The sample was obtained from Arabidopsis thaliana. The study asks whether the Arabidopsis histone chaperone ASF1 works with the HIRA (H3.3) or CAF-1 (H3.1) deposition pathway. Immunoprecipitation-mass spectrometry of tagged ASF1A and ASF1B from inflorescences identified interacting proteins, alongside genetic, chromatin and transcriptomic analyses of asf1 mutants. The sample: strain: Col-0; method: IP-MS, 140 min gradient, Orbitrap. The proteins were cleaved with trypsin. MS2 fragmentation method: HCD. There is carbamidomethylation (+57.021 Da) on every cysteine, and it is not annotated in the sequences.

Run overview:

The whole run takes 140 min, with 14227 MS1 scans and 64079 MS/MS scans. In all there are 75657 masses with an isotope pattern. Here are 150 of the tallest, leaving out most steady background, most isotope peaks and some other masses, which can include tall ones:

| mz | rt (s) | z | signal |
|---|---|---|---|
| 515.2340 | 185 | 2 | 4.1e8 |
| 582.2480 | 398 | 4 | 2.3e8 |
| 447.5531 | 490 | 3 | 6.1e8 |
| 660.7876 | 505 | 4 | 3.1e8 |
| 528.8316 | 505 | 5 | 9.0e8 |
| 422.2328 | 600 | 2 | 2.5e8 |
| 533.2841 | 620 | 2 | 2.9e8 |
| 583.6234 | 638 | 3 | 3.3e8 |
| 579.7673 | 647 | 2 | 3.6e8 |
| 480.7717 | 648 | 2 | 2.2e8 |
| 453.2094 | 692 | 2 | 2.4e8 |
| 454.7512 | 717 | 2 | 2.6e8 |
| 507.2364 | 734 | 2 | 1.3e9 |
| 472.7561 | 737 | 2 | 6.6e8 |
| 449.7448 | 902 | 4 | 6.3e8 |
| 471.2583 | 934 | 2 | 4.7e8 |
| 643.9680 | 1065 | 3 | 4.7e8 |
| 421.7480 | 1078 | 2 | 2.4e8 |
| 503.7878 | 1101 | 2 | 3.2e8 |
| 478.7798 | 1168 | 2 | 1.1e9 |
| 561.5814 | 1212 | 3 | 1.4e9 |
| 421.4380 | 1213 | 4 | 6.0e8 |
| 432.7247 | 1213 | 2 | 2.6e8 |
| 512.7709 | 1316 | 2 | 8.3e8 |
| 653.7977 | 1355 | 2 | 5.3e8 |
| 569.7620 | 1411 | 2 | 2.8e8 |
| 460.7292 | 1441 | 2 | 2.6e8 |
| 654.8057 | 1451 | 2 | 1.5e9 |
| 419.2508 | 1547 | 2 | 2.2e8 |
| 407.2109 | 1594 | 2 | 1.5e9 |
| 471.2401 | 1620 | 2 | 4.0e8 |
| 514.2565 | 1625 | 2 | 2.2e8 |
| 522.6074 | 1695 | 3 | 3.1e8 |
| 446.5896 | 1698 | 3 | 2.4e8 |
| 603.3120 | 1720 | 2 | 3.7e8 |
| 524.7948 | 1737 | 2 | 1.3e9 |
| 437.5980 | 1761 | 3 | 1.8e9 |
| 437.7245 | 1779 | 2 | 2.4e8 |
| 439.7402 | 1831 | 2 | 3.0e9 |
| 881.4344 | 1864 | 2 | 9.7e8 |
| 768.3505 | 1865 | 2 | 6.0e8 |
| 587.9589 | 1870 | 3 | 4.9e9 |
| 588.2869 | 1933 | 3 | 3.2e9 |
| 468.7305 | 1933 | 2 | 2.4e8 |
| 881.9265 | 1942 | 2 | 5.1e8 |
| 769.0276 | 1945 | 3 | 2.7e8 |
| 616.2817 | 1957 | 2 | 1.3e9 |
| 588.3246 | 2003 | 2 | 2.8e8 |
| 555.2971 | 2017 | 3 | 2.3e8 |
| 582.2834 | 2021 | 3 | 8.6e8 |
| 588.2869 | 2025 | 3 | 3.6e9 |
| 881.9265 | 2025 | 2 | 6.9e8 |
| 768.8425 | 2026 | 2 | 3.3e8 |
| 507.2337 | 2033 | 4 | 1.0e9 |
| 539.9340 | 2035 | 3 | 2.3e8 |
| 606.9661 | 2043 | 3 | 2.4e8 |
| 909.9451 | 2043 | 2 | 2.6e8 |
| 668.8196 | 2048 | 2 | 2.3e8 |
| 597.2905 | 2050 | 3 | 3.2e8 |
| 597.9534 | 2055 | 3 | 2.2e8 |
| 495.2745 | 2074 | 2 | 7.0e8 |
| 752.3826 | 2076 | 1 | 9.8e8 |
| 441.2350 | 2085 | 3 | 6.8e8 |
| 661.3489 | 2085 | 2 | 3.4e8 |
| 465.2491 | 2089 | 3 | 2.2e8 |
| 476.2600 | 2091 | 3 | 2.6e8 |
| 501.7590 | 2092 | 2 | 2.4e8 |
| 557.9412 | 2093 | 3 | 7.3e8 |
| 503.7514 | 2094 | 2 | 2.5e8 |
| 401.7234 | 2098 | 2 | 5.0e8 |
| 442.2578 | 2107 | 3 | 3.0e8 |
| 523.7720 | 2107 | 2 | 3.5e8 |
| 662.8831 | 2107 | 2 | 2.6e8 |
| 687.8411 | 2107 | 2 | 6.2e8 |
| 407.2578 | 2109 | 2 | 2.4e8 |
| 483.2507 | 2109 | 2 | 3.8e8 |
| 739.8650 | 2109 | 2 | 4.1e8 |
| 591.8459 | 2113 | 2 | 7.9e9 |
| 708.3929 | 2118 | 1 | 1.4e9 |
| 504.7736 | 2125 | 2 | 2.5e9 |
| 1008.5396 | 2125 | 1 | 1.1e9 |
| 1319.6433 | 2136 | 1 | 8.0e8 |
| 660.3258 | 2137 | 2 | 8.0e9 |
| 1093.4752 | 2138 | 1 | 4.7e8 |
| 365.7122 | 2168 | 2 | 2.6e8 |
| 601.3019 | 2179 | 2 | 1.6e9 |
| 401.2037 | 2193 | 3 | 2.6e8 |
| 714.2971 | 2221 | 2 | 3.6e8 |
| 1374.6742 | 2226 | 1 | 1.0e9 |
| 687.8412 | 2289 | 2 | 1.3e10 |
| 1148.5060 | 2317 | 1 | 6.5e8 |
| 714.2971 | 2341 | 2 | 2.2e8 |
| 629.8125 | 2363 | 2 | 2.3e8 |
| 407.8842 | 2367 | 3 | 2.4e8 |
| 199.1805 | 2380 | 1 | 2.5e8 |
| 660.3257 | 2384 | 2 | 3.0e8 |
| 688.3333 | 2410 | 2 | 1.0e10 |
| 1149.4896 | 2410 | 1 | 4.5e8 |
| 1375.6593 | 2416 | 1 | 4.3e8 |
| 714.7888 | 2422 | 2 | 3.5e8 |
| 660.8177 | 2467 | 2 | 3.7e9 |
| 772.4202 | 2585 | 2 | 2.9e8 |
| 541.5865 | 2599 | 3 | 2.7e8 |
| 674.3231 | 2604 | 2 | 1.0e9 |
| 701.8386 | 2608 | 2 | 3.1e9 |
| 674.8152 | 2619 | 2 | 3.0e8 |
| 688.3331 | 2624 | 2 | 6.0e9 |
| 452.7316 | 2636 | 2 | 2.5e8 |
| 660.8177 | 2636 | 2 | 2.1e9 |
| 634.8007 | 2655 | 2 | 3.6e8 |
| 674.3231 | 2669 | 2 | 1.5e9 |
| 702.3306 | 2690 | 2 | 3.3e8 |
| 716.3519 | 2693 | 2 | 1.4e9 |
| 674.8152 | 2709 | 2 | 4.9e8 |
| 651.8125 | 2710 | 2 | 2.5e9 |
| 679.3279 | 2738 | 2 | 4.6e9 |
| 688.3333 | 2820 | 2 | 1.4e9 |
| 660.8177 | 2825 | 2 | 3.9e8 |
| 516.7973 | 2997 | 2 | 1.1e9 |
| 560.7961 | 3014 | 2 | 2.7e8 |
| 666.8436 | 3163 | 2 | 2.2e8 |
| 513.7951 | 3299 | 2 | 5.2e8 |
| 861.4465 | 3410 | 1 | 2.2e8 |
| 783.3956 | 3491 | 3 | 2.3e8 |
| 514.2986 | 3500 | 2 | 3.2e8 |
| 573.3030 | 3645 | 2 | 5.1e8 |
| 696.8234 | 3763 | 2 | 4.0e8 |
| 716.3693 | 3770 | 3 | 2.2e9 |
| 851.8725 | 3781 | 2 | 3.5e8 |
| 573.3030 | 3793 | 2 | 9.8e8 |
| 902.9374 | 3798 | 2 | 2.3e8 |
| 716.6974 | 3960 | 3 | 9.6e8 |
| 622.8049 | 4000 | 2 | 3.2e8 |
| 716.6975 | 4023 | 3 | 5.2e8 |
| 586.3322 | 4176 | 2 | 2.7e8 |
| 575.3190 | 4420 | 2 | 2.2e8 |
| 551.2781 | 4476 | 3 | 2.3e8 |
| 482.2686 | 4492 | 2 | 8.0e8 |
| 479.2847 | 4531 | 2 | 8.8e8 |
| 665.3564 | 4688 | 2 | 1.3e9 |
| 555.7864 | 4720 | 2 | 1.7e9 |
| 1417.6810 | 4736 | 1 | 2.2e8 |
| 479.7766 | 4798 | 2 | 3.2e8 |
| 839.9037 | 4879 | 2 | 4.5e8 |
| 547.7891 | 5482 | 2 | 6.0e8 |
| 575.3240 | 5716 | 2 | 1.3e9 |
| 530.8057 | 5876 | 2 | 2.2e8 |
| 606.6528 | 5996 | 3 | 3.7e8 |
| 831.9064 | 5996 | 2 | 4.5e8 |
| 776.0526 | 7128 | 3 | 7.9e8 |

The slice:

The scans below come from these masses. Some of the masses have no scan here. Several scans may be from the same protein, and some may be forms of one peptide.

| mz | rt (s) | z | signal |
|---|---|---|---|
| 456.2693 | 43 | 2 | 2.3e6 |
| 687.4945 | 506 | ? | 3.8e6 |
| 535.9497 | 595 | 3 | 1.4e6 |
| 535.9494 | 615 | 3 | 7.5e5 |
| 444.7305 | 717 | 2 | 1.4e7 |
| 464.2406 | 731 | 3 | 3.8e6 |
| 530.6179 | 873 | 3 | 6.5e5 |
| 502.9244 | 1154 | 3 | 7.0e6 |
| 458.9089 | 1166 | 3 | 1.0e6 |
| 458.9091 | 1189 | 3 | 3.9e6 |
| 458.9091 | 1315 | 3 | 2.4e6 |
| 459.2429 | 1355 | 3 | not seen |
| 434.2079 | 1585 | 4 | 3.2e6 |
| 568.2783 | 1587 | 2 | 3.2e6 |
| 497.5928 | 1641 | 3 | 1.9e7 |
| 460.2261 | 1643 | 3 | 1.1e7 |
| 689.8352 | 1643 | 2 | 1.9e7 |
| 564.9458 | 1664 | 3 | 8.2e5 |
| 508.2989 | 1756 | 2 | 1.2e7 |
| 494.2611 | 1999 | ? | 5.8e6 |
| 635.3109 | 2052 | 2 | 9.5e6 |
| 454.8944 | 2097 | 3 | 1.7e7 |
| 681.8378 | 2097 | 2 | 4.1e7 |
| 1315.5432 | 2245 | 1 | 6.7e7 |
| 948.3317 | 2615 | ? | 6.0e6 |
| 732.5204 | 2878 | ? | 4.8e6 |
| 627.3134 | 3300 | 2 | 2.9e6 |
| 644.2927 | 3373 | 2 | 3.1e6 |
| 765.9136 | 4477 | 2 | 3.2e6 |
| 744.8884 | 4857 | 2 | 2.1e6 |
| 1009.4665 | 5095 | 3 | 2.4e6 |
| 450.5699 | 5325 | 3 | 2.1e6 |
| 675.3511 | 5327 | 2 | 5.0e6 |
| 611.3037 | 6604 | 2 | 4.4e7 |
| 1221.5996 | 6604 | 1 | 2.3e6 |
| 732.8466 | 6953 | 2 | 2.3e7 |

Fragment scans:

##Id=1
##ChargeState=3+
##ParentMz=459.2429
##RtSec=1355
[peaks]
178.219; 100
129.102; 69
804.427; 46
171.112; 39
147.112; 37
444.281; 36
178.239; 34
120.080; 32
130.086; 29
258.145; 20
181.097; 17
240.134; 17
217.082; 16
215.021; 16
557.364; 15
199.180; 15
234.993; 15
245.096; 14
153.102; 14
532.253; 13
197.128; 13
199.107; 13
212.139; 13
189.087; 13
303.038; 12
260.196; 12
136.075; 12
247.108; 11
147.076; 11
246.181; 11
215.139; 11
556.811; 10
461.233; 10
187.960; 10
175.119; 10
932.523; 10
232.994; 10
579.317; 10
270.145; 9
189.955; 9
Annotated peaks: 129.102 = y1-H2O | 130.086 = y1-NH3 | 147.112 = y1 | 171.112 = a2 | 181.097 = b2-H2O | 199.107 = b2 | 260.196 = y2 | 579.317 = y5 | 804.427 = y7 | 932.523 = y8
Likeliest peptide: TPPM(ox)KPQTSMLK as its M+1 isotope [firm, 98%]
Source protein: 25S rRNA (cytosine-C(5))-methyltransferase NOP2A (NOP2A, Q9FG73)

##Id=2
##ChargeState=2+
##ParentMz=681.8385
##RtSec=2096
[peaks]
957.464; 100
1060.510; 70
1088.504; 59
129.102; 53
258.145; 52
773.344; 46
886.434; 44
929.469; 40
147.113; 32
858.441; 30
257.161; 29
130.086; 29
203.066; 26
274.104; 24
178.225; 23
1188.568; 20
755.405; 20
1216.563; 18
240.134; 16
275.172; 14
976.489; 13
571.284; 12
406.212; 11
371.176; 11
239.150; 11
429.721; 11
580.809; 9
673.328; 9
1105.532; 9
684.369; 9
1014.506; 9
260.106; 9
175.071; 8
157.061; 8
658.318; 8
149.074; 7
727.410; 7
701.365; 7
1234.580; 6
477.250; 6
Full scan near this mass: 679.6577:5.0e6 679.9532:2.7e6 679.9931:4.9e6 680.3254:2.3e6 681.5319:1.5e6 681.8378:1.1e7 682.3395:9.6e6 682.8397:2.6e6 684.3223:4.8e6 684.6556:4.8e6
Annotated peaks: 129.102 = y1-H2O | 130.086 = y1-NH3 | 147.113 = y1 | 175.071 = a2 | 203.066 = b2 | 257.161 = y2-H2O | 258.145 = y2-NH3 | 260.106 = internal-MQ | 274.104 = b3 | 275.172 = y2 | 406.212 = y3 | 477.250 = y4 | 580.809 = y10²⁺ | 658.318 = b6 | 673.328 = parent-NH3²⁺ | 773.344 = b7 | 886.434 = b8 | 929.469 = a9 | 957.464 = b9 | 976.489 = y8 | 1060.510 = a10 | 1088.504 = b10 | 1188.568 = a11 | 1216.563 = b11
Likeliest peptide: SDAIDRDLAMQK [firm, 98%]
Source protein: 25S rRNA (cytosine-C(5))-methyltransferase NOP2A (NOP2A, Q9FG73)

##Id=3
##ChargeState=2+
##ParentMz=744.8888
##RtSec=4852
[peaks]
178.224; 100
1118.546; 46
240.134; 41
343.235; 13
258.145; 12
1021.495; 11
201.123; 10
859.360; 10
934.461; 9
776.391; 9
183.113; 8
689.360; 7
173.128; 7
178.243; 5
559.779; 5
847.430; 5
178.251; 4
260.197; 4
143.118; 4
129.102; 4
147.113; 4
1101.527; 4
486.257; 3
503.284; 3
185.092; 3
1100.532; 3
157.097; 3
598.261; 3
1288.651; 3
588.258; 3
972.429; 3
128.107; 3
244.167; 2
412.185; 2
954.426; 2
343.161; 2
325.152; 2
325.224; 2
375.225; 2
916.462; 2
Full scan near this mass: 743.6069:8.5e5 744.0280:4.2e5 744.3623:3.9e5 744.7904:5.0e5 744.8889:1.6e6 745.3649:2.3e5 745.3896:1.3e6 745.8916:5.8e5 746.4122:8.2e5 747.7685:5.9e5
Annotated peaks: 129.102 = y1-H2O | 147.113 = y1 | 157.097 = internal-PS-CO | 173.128 = a2 | 183.113 = b2-H2O | 185.092 = internal-PS | 201.123 = b2 | 240.134 = b3-H2O | 258.145 = b3 | 260.197 = y2 | 343.161 = internal-PSSA | 375.225 = y3 | 486.257 = y4-NH3 | 503.284 = y4 | 559.779 = y10²⁺ | 689.360 = y5 | 776.391 = y6 | 847.430 = y7 | 934.461 = y8 | 1021.495 = y9 | 1100.532 = y10-H2O | 1101.527 = y10-NH3 | 1118.546 = y10 | 1288.651 = y12
Likeliest peptide: VTGLPSSASWQDLK [firm, 99%]
Source protein: Serine/arginine-rich-splicing factor SR34 (SR34, O22315)

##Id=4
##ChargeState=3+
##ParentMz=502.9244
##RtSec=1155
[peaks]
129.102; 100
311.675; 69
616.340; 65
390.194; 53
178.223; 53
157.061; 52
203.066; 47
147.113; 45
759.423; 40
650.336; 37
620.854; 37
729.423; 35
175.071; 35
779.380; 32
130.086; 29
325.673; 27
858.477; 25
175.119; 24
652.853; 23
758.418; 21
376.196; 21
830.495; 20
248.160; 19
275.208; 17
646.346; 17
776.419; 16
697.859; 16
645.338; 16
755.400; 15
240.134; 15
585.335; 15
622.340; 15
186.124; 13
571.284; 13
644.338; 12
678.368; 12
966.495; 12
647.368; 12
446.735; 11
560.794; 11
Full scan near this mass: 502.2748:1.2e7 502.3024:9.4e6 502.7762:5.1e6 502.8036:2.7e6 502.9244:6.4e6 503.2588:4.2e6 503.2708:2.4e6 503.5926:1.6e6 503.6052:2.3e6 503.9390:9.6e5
Relative to scan 2, this peptide measures about 144.09 Da heavier. Recurring here: scan 2's b2 and y1. Shifted by that mass, divided by the ion's charge: scan 2's y10²⁺ to 652.853 (y11²⁺ here).
Annotated peaks: 129.102 = y1-H2O | 130.086 = y1-NH3 | 147.113 = y1 | 175.071 = a2 | 203.066 = b2 | 275.208 = y2 | 560.794 = y9²⁺ | 620.854 = y11-CH4SO²⁺ | 644.338 = y11-NH3²⁺ | 652.853 = y11²⁺
Likeliest peptide: SDAIDRDLAM(ox)QKK [good, 90%]
Source protein: 25S rRNA (cytosine-C(5))-methyltransferase NOP2A (NOP2A, Q9FG73)
Another precursor seems to contribute: INREHEILAQER, 3+, precursor 503.27. Ions: 175.119 = y1 | 616.340 = y5 | 650.336 = b5 | 729.423 = y6 | 779.380 = b6

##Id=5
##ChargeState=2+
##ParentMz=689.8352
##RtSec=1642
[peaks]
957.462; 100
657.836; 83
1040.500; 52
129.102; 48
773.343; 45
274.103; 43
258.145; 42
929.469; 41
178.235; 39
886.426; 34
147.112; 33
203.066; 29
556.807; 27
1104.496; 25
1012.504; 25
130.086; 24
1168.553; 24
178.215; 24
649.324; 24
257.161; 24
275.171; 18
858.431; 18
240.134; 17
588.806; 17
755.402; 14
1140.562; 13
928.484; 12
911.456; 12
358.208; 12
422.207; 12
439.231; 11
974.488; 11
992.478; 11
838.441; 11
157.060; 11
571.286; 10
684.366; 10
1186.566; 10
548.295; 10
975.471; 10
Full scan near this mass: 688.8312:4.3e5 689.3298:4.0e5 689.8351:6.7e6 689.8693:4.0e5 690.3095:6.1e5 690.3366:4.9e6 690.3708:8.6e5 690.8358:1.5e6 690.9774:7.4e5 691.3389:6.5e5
Against scan 2, the neutral mass is about 15.99 Da heavier. Recurring here: scan 2's b2, b3, b7, b8, b9, y1 and y2. Shifted by that mass, divided by the ion's charge: that scan's b10 to 1104.496, y3 to 422.207, y8 to 992.478, y10²⁺ to 588.806.
Annotated peaks: 129.102 = y1-H2O | 130.086 = y1-NH3 | 147.112 = y1 | 203.066 = b2 | 257.161 = y2-H2O | 258.145 = y2-NH3 | 274.103 = b3 | 275.171 = y2 | 358.208 = y3-CH4SO | 422.207 = y3 | 439.231 = y7²⁺ | 556.807 = y10-CH4SO²⁺ | 588.806 = y10²⁺ | 657.836 = parent-CH4SO²⁺ | 773.343 = b7 | 858.431 = a8 | 886.426 = b8 | 928.484 = y8-CH4SO | 929.469 = a9 | 957.462 = b9 | 992.478 = y8 | 1040.500 = b10-CH4SO | 1104.496 = b10 | 1168.553 = b11-CH4SO
Likeliest peptide: SDAIDRDLAM(ox)QK [firm, 99%]
Source protein: 25S rRNA (cytosine-C(5))-methyltransferase NOP2A (NOP2A, Q9FG73)

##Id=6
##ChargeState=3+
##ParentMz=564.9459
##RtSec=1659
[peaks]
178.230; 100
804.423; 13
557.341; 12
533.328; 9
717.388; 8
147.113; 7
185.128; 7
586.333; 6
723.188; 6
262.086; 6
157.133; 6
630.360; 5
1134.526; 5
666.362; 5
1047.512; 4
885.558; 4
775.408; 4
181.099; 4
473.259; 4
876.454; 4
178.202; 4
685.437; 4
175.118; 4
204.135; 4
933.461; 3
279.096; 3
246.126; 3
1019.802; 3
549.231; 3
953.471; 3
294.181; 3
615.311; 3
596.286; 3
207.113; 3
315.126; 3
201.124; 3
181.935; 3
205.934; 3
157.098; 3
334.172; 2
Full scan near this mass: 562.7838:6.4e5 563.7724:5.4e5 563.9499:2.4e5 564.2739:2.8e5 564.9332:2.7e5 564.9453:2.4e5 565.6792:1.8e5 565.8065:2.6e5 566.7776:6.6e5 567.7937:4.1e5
Annotated peaks: 147.113 = y1 | 262.086 = b2 | 615.311 = y11-H2O²⁺ | 630.360 = y5 | 717.388 = y6 | 804.423 = y7 | 933.461 = y8 | 1047.512 = y9 | 1134.526 = y10
Likeliest peptide: TCIALSNESSTERPK [firm, 99%]
Source protein: Dentin sialophosphoprotein-like protein (At5g52530, Q9FGR1)

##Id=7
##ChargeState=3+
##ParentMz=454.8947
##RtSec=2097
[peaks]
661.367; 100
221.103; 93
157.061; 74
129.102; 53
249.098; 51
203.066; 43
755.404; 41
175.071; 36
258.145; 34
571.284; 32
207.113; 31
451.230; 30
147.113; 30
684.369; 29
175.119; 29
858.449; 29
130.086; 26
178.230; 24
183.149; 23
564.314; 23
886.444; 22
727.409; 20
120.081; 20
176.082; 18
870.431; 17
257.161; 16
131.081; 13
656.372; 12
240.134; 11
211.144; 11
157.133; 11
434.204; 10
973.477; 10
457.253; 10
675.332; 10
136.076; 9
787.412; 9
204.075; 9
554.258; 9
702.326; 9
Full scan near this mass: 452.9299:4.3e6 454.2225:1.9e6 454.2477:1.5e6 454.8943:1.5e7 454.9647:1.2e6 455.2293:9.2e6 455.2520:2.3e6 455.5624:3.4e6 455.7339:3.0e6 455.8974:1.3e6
Same neutral mass as scan 2, in a different charge state and at about the same time. Recurring here: that scan's b2, b8 and y1.
Annotated peaks: 129.102 = y1-H2O | 130.086 = y1-NH3 | 147.113 = y1 | 175.071 = a2 | 203.066 = b2 | 257.161 = y2-H2O | 258.145 = y2-NH3 | 886.444 = b8
Likeliest peptide: SDAIDRDLAMQK [good, 90%]
Source protein: 25S rRNA (cytosine-C(5))-methyltransferase NOP2A (NOP2A, Q9FG73)

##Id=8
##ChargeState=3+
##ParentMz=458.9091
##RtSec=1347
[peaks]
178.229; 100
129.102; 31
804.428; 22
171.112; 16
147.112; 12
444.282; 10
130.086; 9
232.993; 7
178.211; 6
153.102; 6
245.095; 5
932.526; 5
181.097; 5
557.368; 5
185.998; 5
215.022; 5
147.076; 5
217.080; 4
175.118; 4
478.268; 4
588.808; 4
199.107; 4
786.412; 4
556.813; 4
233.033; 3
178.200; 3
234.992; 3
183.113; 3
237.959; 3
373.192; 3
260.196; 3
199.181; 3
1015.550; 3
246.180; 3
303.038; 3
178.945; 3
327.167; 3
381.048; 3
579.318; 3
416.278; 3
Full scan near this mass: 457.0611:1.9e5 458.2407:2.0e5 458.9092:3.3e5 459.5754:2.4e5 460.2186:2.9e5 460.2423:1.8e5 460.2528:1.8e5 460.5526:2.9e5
Annotated peaks: 129.102 = y1-H2O | 130.086 = y1-NH3 | 147.112 = y1 | 171.112 = a2 | 181.097 = b2-H2O | 199.107 = b2 | 260.196 = y2 | 327.167 = internal-PQT | 373.192 = internal-PM(ox)K | 478.268 = y4 | 556.813 = y10-CH4SO²⁺ | 579.318 = y5 | 588.808 = y10²⁺ | 786.412 = y7-H2O | 804.428 = y7 | 932.526 = y8
Likeliest peptide: TPPM(ox)KPQTSMLK [firm, 99%]
Source protein: 25S rRNA (cytosine-C(5))-methyltransferase NOP2A (NOP2A, Q9FG73)

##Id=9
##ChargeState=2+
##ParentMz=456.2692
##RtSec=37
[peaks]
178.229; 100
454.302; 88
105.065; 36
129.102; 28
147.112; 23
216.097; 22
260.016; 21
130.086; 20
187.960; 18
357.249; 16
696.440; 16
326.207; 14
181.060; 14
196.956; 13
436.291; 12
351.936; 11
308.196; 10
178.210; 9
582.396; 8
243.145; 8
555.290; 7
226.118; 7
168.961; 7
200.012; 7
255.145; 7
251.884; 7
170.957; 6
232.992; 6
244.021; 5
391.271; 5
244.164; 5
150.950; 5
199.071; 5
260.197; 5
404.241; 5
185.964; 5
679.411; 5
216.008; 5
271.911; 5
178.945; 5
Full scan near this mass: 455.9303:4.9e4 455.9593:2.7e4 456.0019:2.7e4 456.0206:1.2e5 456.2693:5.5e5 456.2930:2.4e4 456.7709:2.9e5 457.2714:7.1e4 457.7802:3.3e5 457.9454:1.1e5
Annotated peaks: 129.102 = y1-H2O | 130.086 = y1-NH3 | 147.112 = y1 | 199.071 = b2-NH3 | 216.097 = b2 | 260.197 = y2 | 308.196 = internal-PPL | 357.249 = y3 | 404.241 = y7-NH3²⁺ | 436.291 = y4-H2O | 454.302 = y4 | 555.290 = b5 | 582.396 = y5 | 679.411 = y6-NH3 | 696.440 = y6
Likeliest peptide: SQNKPPLK [firm, 99%]
Source protein: 25S rRNA (cytosine-C(5))-methyltransferase NOP2A (NOP2A, Q9FG73)

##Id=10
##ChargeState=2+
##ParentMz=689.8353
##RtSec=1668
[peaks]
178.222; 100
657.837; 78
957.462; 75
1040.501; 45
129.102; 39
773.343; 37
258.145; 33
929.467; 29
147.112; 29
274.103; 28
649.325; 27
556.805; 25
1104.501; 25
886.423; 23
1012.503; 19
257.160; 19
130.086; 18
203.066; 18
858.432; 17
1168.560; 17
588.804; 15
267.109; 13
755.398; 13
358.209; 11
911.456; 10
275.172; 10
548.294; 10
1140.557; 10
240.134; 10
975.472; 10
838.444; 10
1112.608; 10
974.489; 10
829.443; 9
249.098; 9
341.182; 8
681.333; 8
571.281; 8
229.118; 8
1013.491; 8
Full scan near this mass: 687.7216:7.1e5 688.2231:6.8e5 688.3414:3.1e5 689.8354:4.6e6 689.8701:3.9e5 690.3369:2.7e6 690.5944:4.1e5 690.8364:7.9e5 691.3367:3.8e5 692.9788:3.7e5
Same precursor as scan 5 and at about the same time. The peaks in common include scan 5's b3, b7, b8, b9, b10, y1, y2 and y10²⁺.
Annotated peaks: 129.102 = y1-H2O | 130.086 = y1-NH3 | 147.112 = y1 | 203.066 = b2 | 257.160 = y2-H2O | 258.145 = y2-NH3 | 274.103 = b3 | 275.172 = y2 | 358.209 = y3-CH4SO | 556.805 = y10-CH4SO²⁺ | 588.804 = y10²⁺ | 657.837 = parent-CH4SO²⁺ | 773.343 = b7 | 858.432 = a8 | 886.423 = b8 | 929.467 = a9 | 957.462 = b9 | 1040.501 = b10-CH4SO | 1104.501 = b10 | 1112.608 = y10-CH4SO | 1168.560 = b11-CH4SO
Likeliest peptide: SDAIDRDLAM(ox)QK [firm, 99%]
Source protein: 25S rRNA (cytosine-C(5))-methyltransferase NOP2A (NOP2A, Q9FG73)

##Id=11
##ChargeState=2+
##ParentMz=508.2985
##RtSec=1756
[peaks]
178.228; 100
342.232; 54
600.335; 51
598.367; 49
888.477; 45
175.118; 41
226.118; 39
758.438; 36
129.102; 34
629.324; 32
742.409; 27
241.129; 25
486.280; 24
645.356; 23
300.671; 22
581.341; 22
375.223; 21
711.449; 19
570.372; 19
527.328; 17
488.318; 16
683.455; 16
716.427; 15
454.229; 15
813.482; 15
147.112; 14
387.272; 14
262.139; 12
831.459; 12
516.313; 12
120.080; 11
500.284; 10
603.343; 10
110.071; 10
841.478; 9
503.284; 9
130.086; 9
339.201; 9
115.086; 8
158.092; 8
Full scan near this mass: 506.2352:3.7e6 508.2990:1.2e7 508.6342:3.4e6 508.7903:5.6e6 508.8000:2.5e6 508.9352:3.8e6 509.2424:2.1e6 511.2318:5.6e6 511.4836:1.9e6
Annotated peaks: 158.092 = y1-NH3 | 175.118 = y1 | 241.129 = b2-NH3 | 387.272 = y3 | 500.284 = b4 | 516.313 = y4 | 629.324 = b5 | 645.356 = y5 | 742.409 = b6 | 758.438 = y6 | 813.482 = a7 | 841.478 = b7
Likeliest peptide: TRIEEIVR [firm, 99%]
Source protein: 25S rRNA (cytosine-C(5))-methyltransferase NOP2A (NOP2A, Q9FG73)

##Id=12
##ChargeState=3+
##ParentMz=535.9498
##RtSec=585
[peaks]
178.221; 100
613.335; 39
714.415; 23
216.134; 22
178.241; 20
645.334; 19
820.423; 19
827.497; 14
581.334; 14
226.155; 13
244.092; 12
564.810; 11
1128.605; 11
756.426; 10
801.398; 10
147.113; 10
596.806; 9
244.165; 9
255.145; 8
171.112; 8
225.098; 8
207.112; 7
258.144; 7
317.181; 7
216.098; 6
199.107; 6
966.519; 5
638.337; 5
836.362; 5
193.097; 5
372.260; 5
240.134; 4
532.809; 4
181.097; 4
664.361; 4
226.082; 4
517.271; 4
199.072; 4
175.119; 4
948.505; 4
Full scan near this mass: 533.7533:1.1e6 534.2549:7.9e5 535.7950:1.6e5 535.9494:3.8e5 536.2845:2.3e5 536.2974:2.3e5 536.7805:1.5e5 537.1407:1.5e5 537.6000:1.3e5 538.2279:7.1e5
Annotated peaks: 147.113 = y1 | 199.107 = b2-NH3 | 216.134 = b2 | 317.181 = b3 | 564.810 = y10-CH4SO²⁺ | 596.806 = y10²⁺ | 613.335 = y11-CH4SO²⁺ | 645.334 = y11²⁺ | 756.426 = y7-CH4SO | 820.423 = y7 | 1128.605 = y10-CH4SO
Likeliest peptide: SKTPPM(ox)KPQTSM(ox)LK [good, 90%]
Source protein: 25S rRNA (cytosine-C(5))-methyltransferase NOP2A (NOP2A, Q9FG73)

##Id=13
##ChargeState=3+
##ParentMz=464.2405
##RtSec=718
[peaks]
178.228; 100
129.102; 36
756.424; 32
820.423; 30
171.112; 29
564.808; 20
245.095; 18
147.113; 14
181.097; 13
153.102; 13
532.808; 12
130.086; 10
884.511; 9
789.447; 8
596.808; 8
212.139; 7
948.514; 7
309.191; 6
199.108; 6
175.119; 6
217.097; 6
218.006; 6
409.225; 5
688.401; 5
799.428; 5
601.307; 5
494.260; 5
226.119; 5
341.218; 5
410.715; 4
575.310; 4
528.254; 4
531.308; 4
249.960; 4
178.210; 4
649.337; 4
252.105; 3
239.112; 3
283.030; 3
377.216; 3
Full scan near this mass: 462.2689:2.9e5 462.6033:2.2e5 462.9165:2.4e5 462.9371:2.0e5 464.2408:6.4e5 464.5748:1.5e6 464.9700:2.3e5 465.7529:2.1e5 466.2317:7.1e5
Compared with scan 8, the neutral mass is about 15.99 Da heavier. Recurring here: that scan's b2 and y1. Moved by the same mass, divided by the ion's charge: scan 8's y4 to 494.260, y7 to 820.423, y8 to 948.514, y10²⁺ to 596.808.
Annotated peaks: 129.102 = y1-H2O | 130.086 = y1-NH3 | 147.113 = y1 | 171.112 = a2 | 181.097 = b2-H2O | 199.108 = b2 | 410.715 = y7²⁺ | 494.260 = y4 | 564.808 = y10-CH4SO²⁺ | 596.808 = y10²⁺ | 756.424 = y7-CH4SO | 820.423 = y7 | 948.514 = y8
Likeliest peptide: TPPM(ox)KPQTSM(ox)LK [good, 90%]
Source protein: 25S rRNA (cytosine-C(5))-methyltransferase NOP2A (NOP2A, Q9FG73)

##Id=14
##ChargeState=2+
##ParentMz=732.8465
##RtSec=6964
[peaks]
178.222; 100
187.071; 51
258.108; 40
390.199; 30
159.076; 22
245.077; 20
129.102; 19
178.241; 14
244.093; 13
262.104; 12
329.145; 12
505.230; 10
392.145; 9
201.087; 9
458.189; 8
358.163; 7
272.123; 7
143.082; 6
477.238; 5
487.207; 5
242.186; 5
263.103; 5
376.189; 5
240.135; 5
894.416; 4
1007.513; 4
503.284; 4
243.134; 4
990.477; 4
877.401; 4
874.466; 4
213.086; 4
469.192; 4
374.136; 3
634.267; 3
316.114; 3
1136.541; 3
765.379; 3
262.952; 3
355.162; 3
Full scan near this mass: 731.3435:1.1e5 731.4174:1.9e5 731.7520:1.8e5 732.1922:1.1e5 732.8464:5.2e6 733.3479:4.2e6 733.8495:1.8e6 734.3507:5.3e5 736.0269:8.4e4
Annotated peaks: 143.082 = internal-AA | 159.076 = a2 | 187.071 = b2 | 201.087 = internal-AE | 242.186 = internal-IK | 243.134 = internal-EL | 244.093 = y2-H2O | 245.077 = y2-NH3 | 258.108 = b3 | 262.104 = y2 | 263.103 = internal-DF | 272.123 = internal-AAE | 329.145 = b4 | 358.163 = internal-LED | 374.136 = internal-EDF-H2O | 376.189 = internal-DFI | 390.199 = y3 | 392.145 = internal-EDF | 458.189 = b5 | 487.207 = internal-ELED | 503.284 = y4 | 505.230 = internal-LEDF | 765.379 = y6 | 877.401 = y7-NH3 | 894.416 = y7 | 990.477 = y8-NH3 | 1007.513 = y8 | 1136.541 = y9
Likeliest peptide: DAAAELEDFIKQD [firm, 99%]
Source protein: 25S rRNA (cytosine-C(5))-methyltransferase NOP2A (NOP2A, Q9FG73)

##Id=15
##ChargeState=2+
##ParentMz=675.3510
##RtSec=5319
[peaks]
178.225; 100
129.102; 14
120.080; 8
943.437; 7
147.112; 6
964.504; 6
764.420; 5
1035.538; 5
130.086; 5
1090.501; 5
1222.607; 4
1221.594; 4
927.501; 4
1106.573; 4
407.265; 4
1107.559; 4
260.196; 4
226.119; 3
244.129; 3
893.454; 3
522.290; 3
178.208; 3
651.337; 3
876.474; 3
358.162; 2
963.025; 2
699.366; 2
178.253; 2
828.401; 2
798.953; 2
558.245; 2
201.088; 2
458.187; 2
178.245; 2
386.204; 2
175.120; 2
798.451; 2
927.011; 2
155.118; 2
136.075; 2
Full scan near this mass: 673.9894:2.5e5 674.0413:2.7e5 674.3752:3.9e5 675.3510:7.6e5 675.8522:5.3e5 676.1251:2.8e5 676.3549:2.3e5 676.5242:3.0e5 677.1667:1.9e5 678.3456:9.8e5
Annotated peaks: 120.080 = Imm-F | 129.102 = y1-H2O | 130.086 = y1-NH3 | 147.112 = y1 | 226.119 = b2-H2O | 244.129 = b2 | 260.196 = y2 | 358.162 = internal-LED | 386.204 = b4 | 407.265 = y3 | 522.290 = y4 | 651.337 = y5 | 699.366 = b7 | 764.420 = y6 | 828.401 = b8 | 893.454 = y7 | 943.437 = b9 | 964.504 = y8 | 1035.538 = y9 | 1090.501 = b10 | 1106.573 = y10 | 1221.594 = y11 | 1222.607 = y11 iso1
Likeliest peptide: KDAAAELEDFIK [firm, 99%]
Source protein: 25S rRNA (cytosine-C(5))-methyltransferase NOP2A (NOP2A, Q9FG73)

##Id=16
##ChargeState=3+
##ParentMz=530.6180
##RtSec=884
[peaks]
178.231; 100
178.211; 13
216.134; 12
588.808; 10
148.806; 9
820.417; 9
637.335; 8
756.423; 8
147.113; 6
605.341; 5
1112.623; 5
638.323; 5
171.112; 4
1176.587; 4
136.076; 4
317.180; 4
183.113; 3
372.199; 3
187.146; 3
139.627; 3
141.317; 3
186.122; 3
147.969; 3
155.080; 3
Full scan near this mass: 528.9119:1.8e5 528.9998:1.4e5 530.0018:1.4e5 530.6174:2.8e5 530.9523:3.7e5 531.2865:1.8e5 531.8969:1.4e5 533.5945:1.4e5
Against scan 12, this peptide measures about 16.00 Da lighter. Recurring here: that scan's b2, b3, y1 and y7. Moved by the same mass, divided by the ion's charge: scan 12's y10²⁺ to 588.808, y11²⁺ to 637.335.
Annotated peaks: 147.113 = y1 | 216.134 = b2 | 317.180 = b3 | 588.808 = y10²⁺ | 637.335 = y11²⁺ | 756.423 = y7-CH4SO | 820.417 = y7
Likeliest peptide: SKTPPMKPQTSM(ox)LK [good, 85%]
Source protein: 25S rRNA (cytosine-C(5))-methyltransferase NOP2A (NOP2A, Q9FG73)

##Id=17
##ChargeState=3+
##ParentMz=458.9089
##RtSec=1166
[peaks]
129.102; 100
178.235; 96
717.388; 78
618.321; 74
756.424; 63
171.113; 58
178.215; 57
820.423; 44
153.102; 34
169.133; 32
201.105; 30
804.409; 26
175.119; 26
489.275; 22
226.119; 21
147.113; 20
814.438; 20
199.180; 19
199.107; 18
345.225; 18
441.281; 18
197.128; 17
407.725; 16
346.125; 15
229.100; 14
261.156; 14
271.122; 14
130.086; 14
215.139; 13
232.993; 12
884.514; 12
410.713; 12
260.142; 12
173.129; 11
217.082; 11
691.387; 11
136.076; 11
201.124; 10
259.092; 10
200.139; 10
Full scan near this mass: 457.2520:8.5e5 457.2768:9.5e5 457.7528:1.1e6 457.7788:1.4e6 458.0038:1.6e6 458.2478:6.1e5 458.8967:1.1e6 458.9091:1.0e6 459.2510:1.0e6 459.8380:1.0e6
Compared with scan 13, the neutral mass is about 15.99 Da lighter. Recurring here: that scan's b2, y1, y7 and y7²⁺.
Annotated peaks: 129.102 = y1-H2O | 130.086 = y1-NH3 | 147.113 = y1 | 171.113 = a2 | 199.107 = b2 | 410.713 = y7²⁺ | 756.424 = y7-CH4SO | 820.423 = y7 | 884.514 = y8-CH4SO
Likeliest peptide: TPPMKPQTSM(ox)LK [good, 90%]
Source protein: 25S rRNA (cytosine-C(5))-methyltransferase NOP2A (NOP2A, Q9FG73)

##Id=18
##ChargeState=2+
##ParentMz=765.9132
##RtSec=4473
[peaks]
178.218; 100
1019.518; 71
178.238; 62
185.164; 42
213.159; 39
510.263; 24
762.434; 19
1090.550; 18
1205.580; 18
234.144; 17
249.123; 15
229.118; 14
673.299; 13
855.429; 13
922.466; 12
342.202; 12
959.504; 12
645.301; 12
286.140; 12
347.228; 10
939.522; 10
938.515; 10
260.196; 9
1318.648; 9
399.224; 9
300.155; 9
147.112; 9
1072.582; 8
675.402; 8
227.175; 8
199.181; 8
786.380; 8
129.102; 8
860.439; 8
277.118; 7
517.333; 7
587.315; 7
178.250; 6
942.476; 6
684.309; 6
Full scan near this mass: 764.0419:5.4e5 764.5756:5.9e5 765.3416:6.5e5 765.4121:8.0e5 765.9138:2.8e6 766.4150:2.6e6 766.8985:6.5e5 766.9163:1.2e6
Annotated peaks: 129.102 = y1-H2O | 147.112 = y1 | 185.164 = a2 | 199.181 = internal-LL-CO | 213.159 = b2 | 227.175 = internal-LL | 229.118 = internal-LD | 234.144 = y2 | 300.155 = internal-LDA | 342.202 = internal-LLD | 347.228 = y3 | 510.263 = y10²⁺ | 517.333 = y5 | 675.402 = y7 | 762.434 = y8 | 922.466 = y9 | 1019.518 = y10 | 1090.550 = y11 | 1205.580 = y12
Likeliest peptide: VLLDAPCSGTGIISK [firm, 99%]
Source protein: 25S rRNA (cytosine-C(5))-methyltransferase NOP2A (NOP2A, Q9FG73)

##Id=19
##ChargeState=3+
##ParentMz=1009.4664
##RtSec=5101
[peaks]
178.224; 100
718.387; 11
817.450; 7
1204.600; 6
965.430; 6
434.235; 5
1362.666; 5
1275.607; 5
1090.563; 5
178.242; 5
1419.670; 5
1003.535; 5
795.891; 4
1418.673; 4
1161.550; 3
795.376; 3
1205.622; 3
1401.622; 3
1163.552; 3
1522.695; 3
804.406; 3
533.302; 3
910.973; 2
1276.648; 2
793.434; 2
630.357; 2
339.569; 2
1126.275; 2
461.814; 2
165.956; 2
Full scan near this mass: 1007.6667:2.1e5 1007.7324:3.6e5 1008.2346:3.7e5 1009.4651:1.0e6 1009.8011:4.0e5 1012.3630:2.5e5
Annotated peaks: nothing assigned
Likeliest peptide: unknown

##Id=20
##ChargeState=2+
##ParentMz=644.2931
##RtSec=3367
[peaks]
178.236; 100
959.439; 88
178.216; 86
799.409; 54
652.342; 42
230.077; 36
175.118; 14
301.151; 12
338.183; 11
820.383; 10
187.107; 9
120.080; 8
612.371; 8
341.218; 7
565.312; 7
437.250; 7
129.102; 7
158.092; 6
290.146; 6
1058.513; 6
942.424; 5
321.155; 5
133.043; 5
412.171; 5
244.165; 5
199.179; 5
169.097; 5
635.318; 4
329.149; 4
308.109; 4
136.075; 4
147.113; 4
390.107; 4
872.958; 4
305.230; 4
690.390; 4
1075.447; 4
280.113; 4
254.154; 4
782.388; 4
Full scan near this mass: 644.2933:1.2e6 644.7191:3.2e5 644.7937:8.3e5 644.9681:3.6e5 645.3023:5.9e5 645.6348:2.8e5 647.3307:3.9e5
Annotated peaks: 120.080 = Imm-F | 133.043 = Imm-C(cam) | 136.075 = Imm-Y | 158.092 = y1-NH3 | 175.118 = y1 | 230.077 = b3 | 280.113 = internal-CF-CO | 301.151 = a4 | 308.109 = internal-CF | 321.155 = y2-NH3 | 329.149 = b4 | 338.183 = y2 | 437.250 = y3 | 565.312 = y4 | 635.318 = y5-NH3 | 652.342 = y5 | 782.388 = y6-NH3 | 799.409 = y6 | 942.424 = y7-NH3 | 959.439 = y7 | 1058.513 = y8
Likeliest peptide: GGDVCFSQVYR [firm, 99%]
Source protein: Serine/arginine-rich-splicing factor SR34 (SR34, O22315)

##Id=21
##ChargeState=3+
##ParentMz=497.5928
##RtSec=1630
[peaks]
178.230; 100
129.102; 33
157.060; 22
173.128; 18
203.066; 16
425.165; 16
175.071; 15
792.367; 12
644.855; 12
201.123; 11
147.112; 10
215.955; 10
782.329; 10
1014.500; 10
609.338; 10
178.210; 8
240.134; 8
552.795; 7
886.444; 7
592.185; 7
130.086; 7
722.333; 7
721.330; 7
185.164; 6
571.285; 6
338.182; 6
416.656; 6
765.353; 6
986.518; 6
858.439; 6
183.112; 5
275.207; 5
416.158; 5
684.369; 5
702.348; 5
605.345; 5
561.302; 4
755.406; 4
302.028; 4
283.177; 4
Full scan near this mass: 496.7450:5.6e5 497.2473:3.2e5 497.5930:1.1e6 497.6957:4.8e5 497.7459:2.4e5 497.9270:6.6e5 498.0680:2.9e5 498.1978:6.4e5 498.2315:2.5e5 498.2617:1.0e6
Against scan 4, the neutral mass is about 15.99 Da lighter. The peaks in common include that scan's b2, y1 and y2. Moved by the same mass, divided by the ion's charge: scan 4's y9²⁺ to 552.795, y11²⁺ to 644.855.
Annotated peaks: 129.102 = y1-H2O | 130.086 = y1-NH3 | 147.112 = y1 | 175.071 = a2 | 203.066 = b2 | 275.207 = y2 | 552.795 = y9²⁺ | 605.345 = y5 | 609.338 = y10²⁺ | 644.855 = y11²⁺
Likeliest peptide: SDAIDRDLAMQKK [firm, 99%]
Source protein: 25S rRNA (cytosine-C(5))-methyltransferase NOP2A (NOP2A, Q9FG73)

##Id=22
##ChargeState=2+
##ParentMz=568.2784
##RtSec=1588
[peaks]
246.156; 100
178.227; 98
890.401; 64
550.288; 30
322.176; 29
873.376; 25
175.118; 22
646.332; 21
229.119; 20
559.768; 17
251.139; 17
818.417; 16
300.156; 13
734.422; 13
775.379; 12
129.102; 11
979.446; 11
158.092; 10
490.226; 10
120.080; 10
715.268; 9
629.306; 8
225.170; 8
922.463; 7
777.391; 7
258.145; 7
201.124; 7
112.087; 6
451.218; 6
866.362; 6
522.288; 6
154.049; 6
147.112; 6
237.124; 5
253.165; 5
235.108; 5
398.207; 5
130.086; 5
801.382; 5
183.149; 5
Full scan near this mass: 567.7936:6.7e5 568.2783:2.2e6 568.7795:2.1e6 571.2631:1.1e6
Annotated peaks: 112.087 = Imm-R-NH3 | 120.080 = Imm-F | 158.092 = y1-NH3 | 175.118 = y1 | 246.156 = y2 | 253.165 = b2-NH3 | 490.226 = y4 | 559.768 = parent-NH3²⁺ | 629.306 = b5-NH3 | 646.332 = b5 | 775.379 = b6 | 866.362 = y7 | 873.376 = b7-NH3 | 890.401 = b7 | 979.446 = y8
Likeliest peptide: RLNFDEDAR [firm, 99%]
Source protein: Myosin-2 (VIII-2, F4K0A6)

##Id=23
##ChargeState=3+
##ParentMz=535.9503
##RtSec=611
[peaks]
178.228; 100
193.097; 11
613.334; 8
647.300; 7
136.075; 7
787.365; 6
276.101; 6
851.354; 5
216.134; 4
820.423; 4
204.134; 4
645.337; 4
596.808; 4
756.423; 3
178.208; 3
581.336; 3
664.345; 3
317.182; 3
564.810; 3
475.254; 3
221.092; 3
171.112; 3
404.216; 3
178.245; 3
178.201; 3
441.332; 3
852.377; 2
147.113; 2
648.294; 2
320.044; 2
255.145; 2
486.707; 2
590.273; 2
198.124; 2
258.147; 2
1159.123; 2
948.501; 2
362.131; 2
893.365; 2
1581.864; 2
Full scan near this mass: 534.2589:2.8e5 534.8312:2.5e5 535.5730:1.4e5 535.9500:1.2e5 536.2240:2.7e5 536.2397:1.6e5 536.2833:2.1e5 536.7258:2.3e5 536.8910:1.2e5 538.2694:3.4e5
Same precursor as scan 12 and at about the same time. The peaks in common include that scan's b2, b3, y1, y7, y10²⁺ and y11²⁺.
Annotated peaks: 147.113 = y1 | 198.124 = b2-H2O | 216.134 = b2 | 317.182 = b3 | 564.810 = y10-CH4SO²⁺ | 596.808 = y10²⁺ | 613.334 = y11-CH4SO²⁺ | 645.337 = y11²⁺ | 756.423 = y7-CH4SO | 820.423 = y7
Likeliest peptide: SKTPPM(ox)KPQTSM(ox)LK [good, 90%]
Source protein: 25S rRNA (cytosine-C(5))-methyltransferase NOP2A (NOP2A, Q9FG73)

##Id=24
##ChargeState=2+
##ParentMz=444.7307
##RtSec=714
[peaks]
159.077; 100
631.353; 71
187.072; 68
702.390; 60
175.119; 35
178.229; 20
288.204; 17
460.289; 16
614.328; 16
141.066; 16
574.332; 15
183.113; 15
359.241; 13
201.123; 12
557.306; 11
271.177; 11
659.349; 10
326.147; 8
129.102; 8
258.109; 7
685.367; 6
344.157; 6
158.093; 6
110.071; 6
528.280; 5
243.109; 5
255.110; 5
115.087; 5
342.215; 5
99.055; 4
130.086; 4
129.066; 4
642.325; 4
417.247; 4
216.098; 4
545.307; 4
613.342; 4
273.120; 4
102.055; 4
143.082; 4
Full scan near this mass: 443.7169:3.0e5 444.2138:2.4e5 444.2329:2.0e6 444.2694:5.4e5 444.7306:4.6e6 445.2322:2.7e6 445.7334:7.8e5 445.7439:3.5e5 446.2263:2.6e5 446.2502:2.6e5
Annotated peaks: 158.093 = y1-NH3 | 159.077 = a2 | 175.119 = y1 | 187.072 = b2 | 216.098 = internal-SQ | 271.177 = y2-NH3 | 288.204 = y2 | 557.306 = y5-NH3 | 574.332 = y5 | 685.367 = y6-NH3 | 702.390 = y6
Likeliest peptide: DAQASQLR [fair, 70%]
Source protein: Tetratricopeptide repeat (TPR)-containing protein (At1g17680, Q8GUP0), if the peptide is right

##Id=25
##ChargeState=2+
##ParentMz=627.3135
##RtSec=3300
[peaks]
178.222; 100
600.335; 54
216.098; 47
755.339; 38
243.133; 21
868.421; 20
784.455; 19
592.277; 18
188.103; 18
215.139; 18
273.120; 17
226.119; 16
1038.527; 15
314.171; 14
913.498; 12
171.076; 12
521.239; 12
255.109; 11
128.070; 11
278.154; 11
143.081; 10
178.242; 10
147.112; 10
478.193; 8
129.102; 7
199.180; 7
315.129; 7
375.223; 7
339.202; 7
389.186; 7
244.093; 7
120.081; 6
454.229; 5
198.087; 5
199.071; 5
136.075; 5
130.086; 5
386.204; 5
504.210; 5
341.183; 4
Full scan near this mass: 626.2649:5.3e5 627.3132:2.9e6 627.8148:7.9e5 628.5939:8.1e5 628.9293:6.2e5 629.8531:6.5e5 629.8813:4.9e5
Annotated peaks: 129.102 = y1-H2O | 130.086 = y1-NH3 | 136.075 = Imm-Y | 147.112 = y1 | 188.103 = a2 | 198.087 = b2-H2O | 199.071 = b2-NH3 | 216.098 = b2 | 244.093 = internal-NE | 255.109 = b3-H2O | 273.120 = b3 | 278.154 = y2 | 315.129 = internal-ANE | 386.204 = b4 | 389.186 = y3-H2O | 478.193 = internal-YANE | 504.210 = y4-NH3 | 521.239 = y4 | 592.277 = y5 | 755.339 = y6 | 868.421 = y7 | 1038.527 = y9
Likeliest peptide: NTGLIYANEMK [fair, 70%]; alternatively NTGIIYANEMK [speculative, 30%]
Mass alone cannot separate the I and L versions.
Source protein: 25S rRNA (cytosine-C(5))-methyltransferase NOP2A (NOP2A, Q9FG73) (or a close relative)

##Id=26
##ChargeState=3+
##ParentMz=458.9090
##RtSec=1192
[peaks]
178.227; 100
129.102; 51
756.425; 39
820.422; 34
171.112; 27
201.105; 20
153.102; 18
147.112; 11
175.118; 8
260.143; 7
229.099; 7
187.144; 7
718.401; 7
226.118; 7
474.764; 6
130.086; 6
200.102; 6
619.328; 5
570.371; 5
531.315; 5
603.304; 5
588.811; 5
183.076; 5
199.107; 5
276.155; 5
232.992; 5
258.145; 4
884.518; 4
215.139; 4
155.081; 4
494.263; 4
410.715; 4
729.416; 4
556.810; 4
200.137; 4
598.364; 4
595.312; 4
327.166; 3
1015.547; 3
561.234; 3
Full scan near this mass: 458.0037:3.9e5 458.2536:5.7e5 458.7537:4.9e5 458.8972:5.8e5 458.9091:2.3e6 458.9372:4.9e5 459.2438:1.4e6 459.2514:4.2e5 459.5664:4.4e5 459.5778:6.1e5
Same precursor as scan 17 and at about the same time. The peaks in common include scan 17's b2, y1, y7 and y7²⁺.
Annotated peaks: 129.102 = y1-H2O | 130.086 = y1-NH3 | 147.112 = y1 | 171.112 = a2 | 199.107 = b2 | 327.166 = internal-PQT | 410.715 = y7²⁺ | 474.764 = y8²⁺ | 494.263 = y4 | 531.315 = y5-CH4SO | 556.810 = y10-CH4SO²⁺ | 561.234 = internal-PQTSM(ox) | 588.811 = y10²⁺ | 595.312 = y5 | 756.425 = y7-CH4SO | 820.422 = y7 | 884.518 = y8-CH4SO
Likeliest peptide: TPPMKPQTSM(ox)LK [firm, 99%]
Source protein: 25S rRNA (cytosine-C(5))-methyltransferase NOP2A (NOP2A, Q9FG73)

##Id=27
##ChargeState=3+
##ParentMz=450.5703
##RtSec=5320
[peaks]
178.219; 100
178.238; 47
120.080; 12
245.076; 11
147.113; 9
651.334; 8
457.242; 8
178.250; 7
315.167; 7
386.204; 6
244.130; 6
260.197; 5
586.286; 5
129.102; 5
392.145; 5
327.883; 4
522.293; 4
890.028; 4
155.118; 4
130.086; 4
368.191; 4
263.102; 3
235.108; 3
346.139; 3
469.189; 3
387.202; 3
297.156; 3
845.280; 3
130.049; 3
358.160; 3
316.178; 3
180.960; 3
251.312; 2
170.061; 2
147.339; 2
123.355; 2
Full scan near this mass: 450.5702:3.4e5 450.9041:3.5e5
Same neutral mass as scan 15, in a different charge state and at about the same time. Shared peaks include scan 15's b2, b4, y1, y2, y4 and y5.
Annotated peaks: 120.080 = Imm-F | 129.102 = y1-H2O | 130.086 = y1-NH3 | 147.113 = y1 | 244.130 = b2 | 260.197 = y2 | 297.156 = b3-H2O | 315.167 = b3 | 358.160 = internal-LED | 368.191 = b4-H2O | 386.204 = b4 | 392.145 = internal-EDF | 457.242 = b5 | 522.293 = y4 | 586.286 = b6 | 651.334 = y5
Likeliest peptide: KDAAAELEDFIK [firm, 99%]
Source protein: 25S rRNA (cytosine-C(5))-methyltransferase NOP2A (NOP2A, Q9FG73)

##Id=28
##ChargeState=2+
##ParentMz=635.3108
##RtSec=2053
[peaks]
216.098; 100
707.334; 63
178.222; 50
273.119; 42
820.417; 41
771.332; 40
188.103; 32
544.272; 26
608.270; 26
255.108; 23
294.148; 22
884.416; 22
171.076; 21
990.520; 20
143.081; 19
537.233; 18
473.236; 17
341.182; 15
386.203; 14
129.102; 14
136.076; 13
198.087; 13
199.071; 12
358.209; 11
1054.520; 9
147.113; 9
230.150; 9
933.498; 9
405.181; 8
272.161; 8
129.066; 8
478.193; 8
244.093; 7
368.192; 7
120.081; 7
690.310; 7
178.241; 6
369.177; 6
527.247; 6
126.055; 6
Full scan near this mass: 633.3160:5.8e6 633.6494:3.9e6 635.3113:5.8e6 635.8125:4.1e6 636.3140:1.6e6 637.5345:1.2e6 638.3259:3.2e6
Annotated peaks: 129.102 = y1-H2O | 136.076 = Imm-Y | 147.113 = y1 | 188.103 = a2 | 198.087 = b2-H2O | 199.071 = b2-NH3 | 216.098 = b2 | 230.150 = y2-CH4SO | 244.093 = internal-NE | 255.108 = b3-H2O | 272.161 = internal-TGL | 273.119 = b3 | 294.148 = y2 | 358.209 = a4 | 368.192 = b4-H2O | 369.177 = b4-NH3 | 386.203 = b4 | 405.181 = y3-H2O | 473.236 = y4-CH4SO | 478.193 = internal-YANE | 537.233 = y4 | 544.272 = y5-CH4SO | 608.270 = y5 | 707.334 = y6-CH4SO | 771.332 = y6 | 820.417 = y7-CH4SO | 884.416 = y7 | 933.498 = y8-CH4SO | 990.520 = y9-CH4SO | 1054.520 = y9
Likeliest peptide: NTGLIYANEM(ox)K [fair, 70%]; alternatively NTGIIYANEM(ox)K [speculative, 30%]
Mass alone cannot separate the I and L versions.
Source protein: 25S rRNA (cytosine-C(5))-methyltransferase NOP2A (NOP2A, Q9FG73) (or a close relative)

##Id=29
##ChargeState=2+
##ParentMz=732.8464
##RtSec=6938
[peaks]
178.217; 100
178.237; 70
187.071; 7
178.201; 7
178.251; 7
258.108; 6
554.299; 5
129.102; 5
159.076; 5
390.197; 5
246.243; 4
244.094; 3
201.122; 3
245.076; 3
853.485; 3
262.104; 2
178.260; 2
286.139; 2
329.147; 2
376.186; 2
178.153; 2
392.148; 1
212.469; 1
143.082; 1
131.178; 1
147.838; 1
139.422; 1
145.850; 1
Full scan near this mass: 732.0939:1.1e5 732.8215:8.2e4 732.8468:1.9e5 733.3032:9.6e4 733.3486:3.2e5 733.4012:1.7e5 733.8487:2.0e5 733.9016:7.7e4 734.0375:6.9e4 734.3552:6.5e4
Same precursor as scan 14 and at about the same time. Shared peaks include that scan's b2, b3, b4, y2 and y3.
Annotated peaks: 159.076 = a2 | 187.071 = b2 | 244.094 = y2-H2O | 245.076 = y2-NH3 | 258.108 = b3 | 262.104 = y2 | 329.147 = b4 | 390.197 = y3
Likeliest peptide: DAAAELEDFIKQD [good, 90%]
Source protein: 25S rRNA (cytosine-C(5))-methyltransferase NOP2A (NOP2A, Q9FG73)

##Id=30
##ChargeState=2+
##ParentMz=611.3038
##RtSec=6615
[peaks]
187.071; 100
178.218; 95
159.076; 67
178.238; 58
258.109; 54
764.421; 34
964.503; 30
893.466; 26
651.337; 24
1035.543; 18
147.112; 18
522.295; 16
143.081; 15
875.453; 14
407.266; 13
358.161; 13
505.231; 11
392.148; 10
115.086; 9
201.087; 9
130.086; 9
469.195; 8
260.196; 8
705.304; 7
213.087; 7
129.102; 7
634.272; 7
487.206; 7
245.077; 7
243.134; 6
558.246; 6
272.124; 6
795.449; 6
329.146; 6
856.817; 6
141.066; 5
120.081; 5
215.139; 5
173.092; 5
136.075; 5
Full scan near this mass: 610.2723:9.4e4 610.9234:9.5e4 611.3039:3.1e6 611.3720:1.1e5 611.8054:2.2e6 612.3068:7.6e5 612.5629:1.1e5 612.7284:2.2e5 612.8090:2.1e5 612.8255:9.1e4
Relative to scan 15, the neutral mass is about 128.09 Da lighter. Recurring here: that scan's y2, y3, y4, y5, y6, y7, y8 and y9. Shifted by that mass: scan 15's b4 to 258.109 (b3 here).
Annotated peaks: 115.086 = internal-AA-CO | 120.081 = Imm-F | 129.102 = y1-H2O | 130.086 = y1-NH3 | 143.081 = internal-AA | 147.112 = y1 | 159.076 = a2 | 173.092 = internal-AE-CO | 187.071 = b2 | 201.087 = internal-AE | 215.139 = internal-EL-CO | 243.134 = internal-EL | 245.077 = internal-ED | 258.109 = b3 | 260.196 = y2 | 272.124 = internal-AAE | 329.146 = b4 | 358.161 = internal-LED | 392.148 = internal-EDF | 407.266 = y3 | 487.206 = internal-ELED | 505.231 = internal-LEDF | 522.295 = y4 | 651.337 = y5 | 764.421 = y6 | 875.453 = y7-H2O | 893.466 = y7 | 964.503 = y8 | 1035.543 = y9
Likeliest peptide: DAAAELEDFIK [firm, 99%]
Source protein: 25S rRNA (cytosine-C(5))-methyltransferase NOP2A (NOP2A, Q9FG73)

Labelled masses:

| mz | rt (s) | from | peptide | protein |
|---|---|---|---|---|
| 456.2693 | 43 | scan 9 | SQNKPPLK | NOP2A |
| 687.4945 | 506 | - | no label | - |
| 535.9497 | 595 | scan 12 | SKTPPM(ox)KPQTSM(ox)LK | NOP2A |
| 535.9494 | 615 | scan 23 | SKTPPM(ox)KPQTSM(ox)LK | NOP2A |
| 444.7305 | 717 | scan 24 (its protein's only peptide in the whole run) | DAQASQLR (uncertain) | Tetratricopeptide repeat (TPR)-containing protein (Q8GUP0), if the peptide is right (rests on one peptide) |
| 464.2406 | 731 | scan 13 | TPPM(ox)KPQTSM(ox)LK | NOP2A |
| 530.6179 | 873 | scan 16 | SKTPPMKPQTSM(ox)LK | NOP2A |
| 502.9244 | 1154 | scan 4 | SDAIDRDLAM(ox)QKK | NOP2A |
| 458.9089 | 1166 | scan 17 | TPPMKPQTSM(ox)LK | NOP2A |
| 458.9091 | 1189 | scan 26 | TPPMKPQTSM(ox)LK | NOP2A |
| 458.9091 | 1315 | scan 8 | TPPM(ox)KPQTSMLK | NOP2A |
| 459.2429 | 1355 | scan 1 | TPPM(ox)KPQTSMLK as its M+1 isotope | NOP2A |
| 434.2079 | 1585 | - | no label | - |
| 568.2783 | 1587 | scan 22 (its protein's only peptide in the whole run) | RLNFDEDAR | VIII-2 (rests on one peptide) |
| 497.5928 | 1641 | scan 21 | SDAIDRDLAMQKK | NOP2A |
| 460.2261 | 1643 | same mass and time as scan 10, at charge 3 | SDAIDRDLAM(ox)QK | NOP2A |
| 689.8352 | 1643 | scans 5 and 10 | SDAIDRDLAM(ox)QK | NOP2A |
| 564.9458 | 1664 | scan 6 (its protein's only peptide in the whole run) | TCIALSNESSTERPK | Dentin sialophosphoprotein-like protein (Q9FGR1) (rests on one peptide) |
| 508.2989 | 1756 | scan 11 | TRIEEIVR | NOP2A |
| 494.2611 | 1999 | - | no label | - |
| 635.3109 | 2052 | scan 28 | NTGLIYANEM(ox)K (I or L uncertain) | NOP2A (or a close relative) |
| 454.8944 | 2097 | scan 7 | SDAIDRDLAMQK | NOP2A |
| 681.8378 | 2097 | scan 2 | SDAIDRDLAMQK | NOP2A |
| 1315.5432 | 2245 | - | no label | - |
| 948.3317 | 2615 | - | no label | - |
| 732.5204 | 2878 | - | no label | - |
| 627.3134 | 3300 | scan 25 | NTGLIYANEMK (I or L uncertain) | NOP2A (or a close relative) |
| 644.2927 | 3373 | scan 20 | GGDVCFSQVYR | SR34 |
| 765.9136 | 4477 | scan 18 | VLLDAPCSGTGIISK | NOP2A |
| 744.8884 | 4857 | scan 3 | VTGLPSSASWQDLK | SR34 |
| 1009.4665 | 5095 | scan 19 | no label | - |
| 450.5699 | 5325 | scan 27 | KDAAAELEDFIK | NOP2A |
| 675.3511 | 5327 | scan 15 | KDAAAELEDFIK | NOP2A |
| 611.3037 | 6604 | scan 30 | DAAAELEDFIK | NOP2A |
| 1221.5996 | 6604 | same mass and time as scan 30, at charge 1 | DAAAELEDFIK | NOP2A |
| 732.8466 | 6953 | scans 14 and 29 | DAAAELEDFIKQD | NOP2A |

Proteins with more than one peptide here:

- Scans 1, 2, 4, 5, 7, 8, 9, 10, 11, 12, 13, 14, 15, 16, 17, 18, 21, 23, 25, 26, 27, 28, 29 and 30: 11 peptides of 25S rRNA (cytosine-C(5))-methyltransferase NOP2A (NOP2A, Q9FG73). These scans cover residues 26-39, 44-51, 156-181, 216-223, 383-393 and 434-448 of its 682 residues. 1 of the peptides could also come from a close relative.
- Scans 3 and 20: 2 peptides of Serine/arginine-rich-splicing factor SR34 (SR34, O22315). These scans cover residues 123-136 and 142-152 of its 303 residues.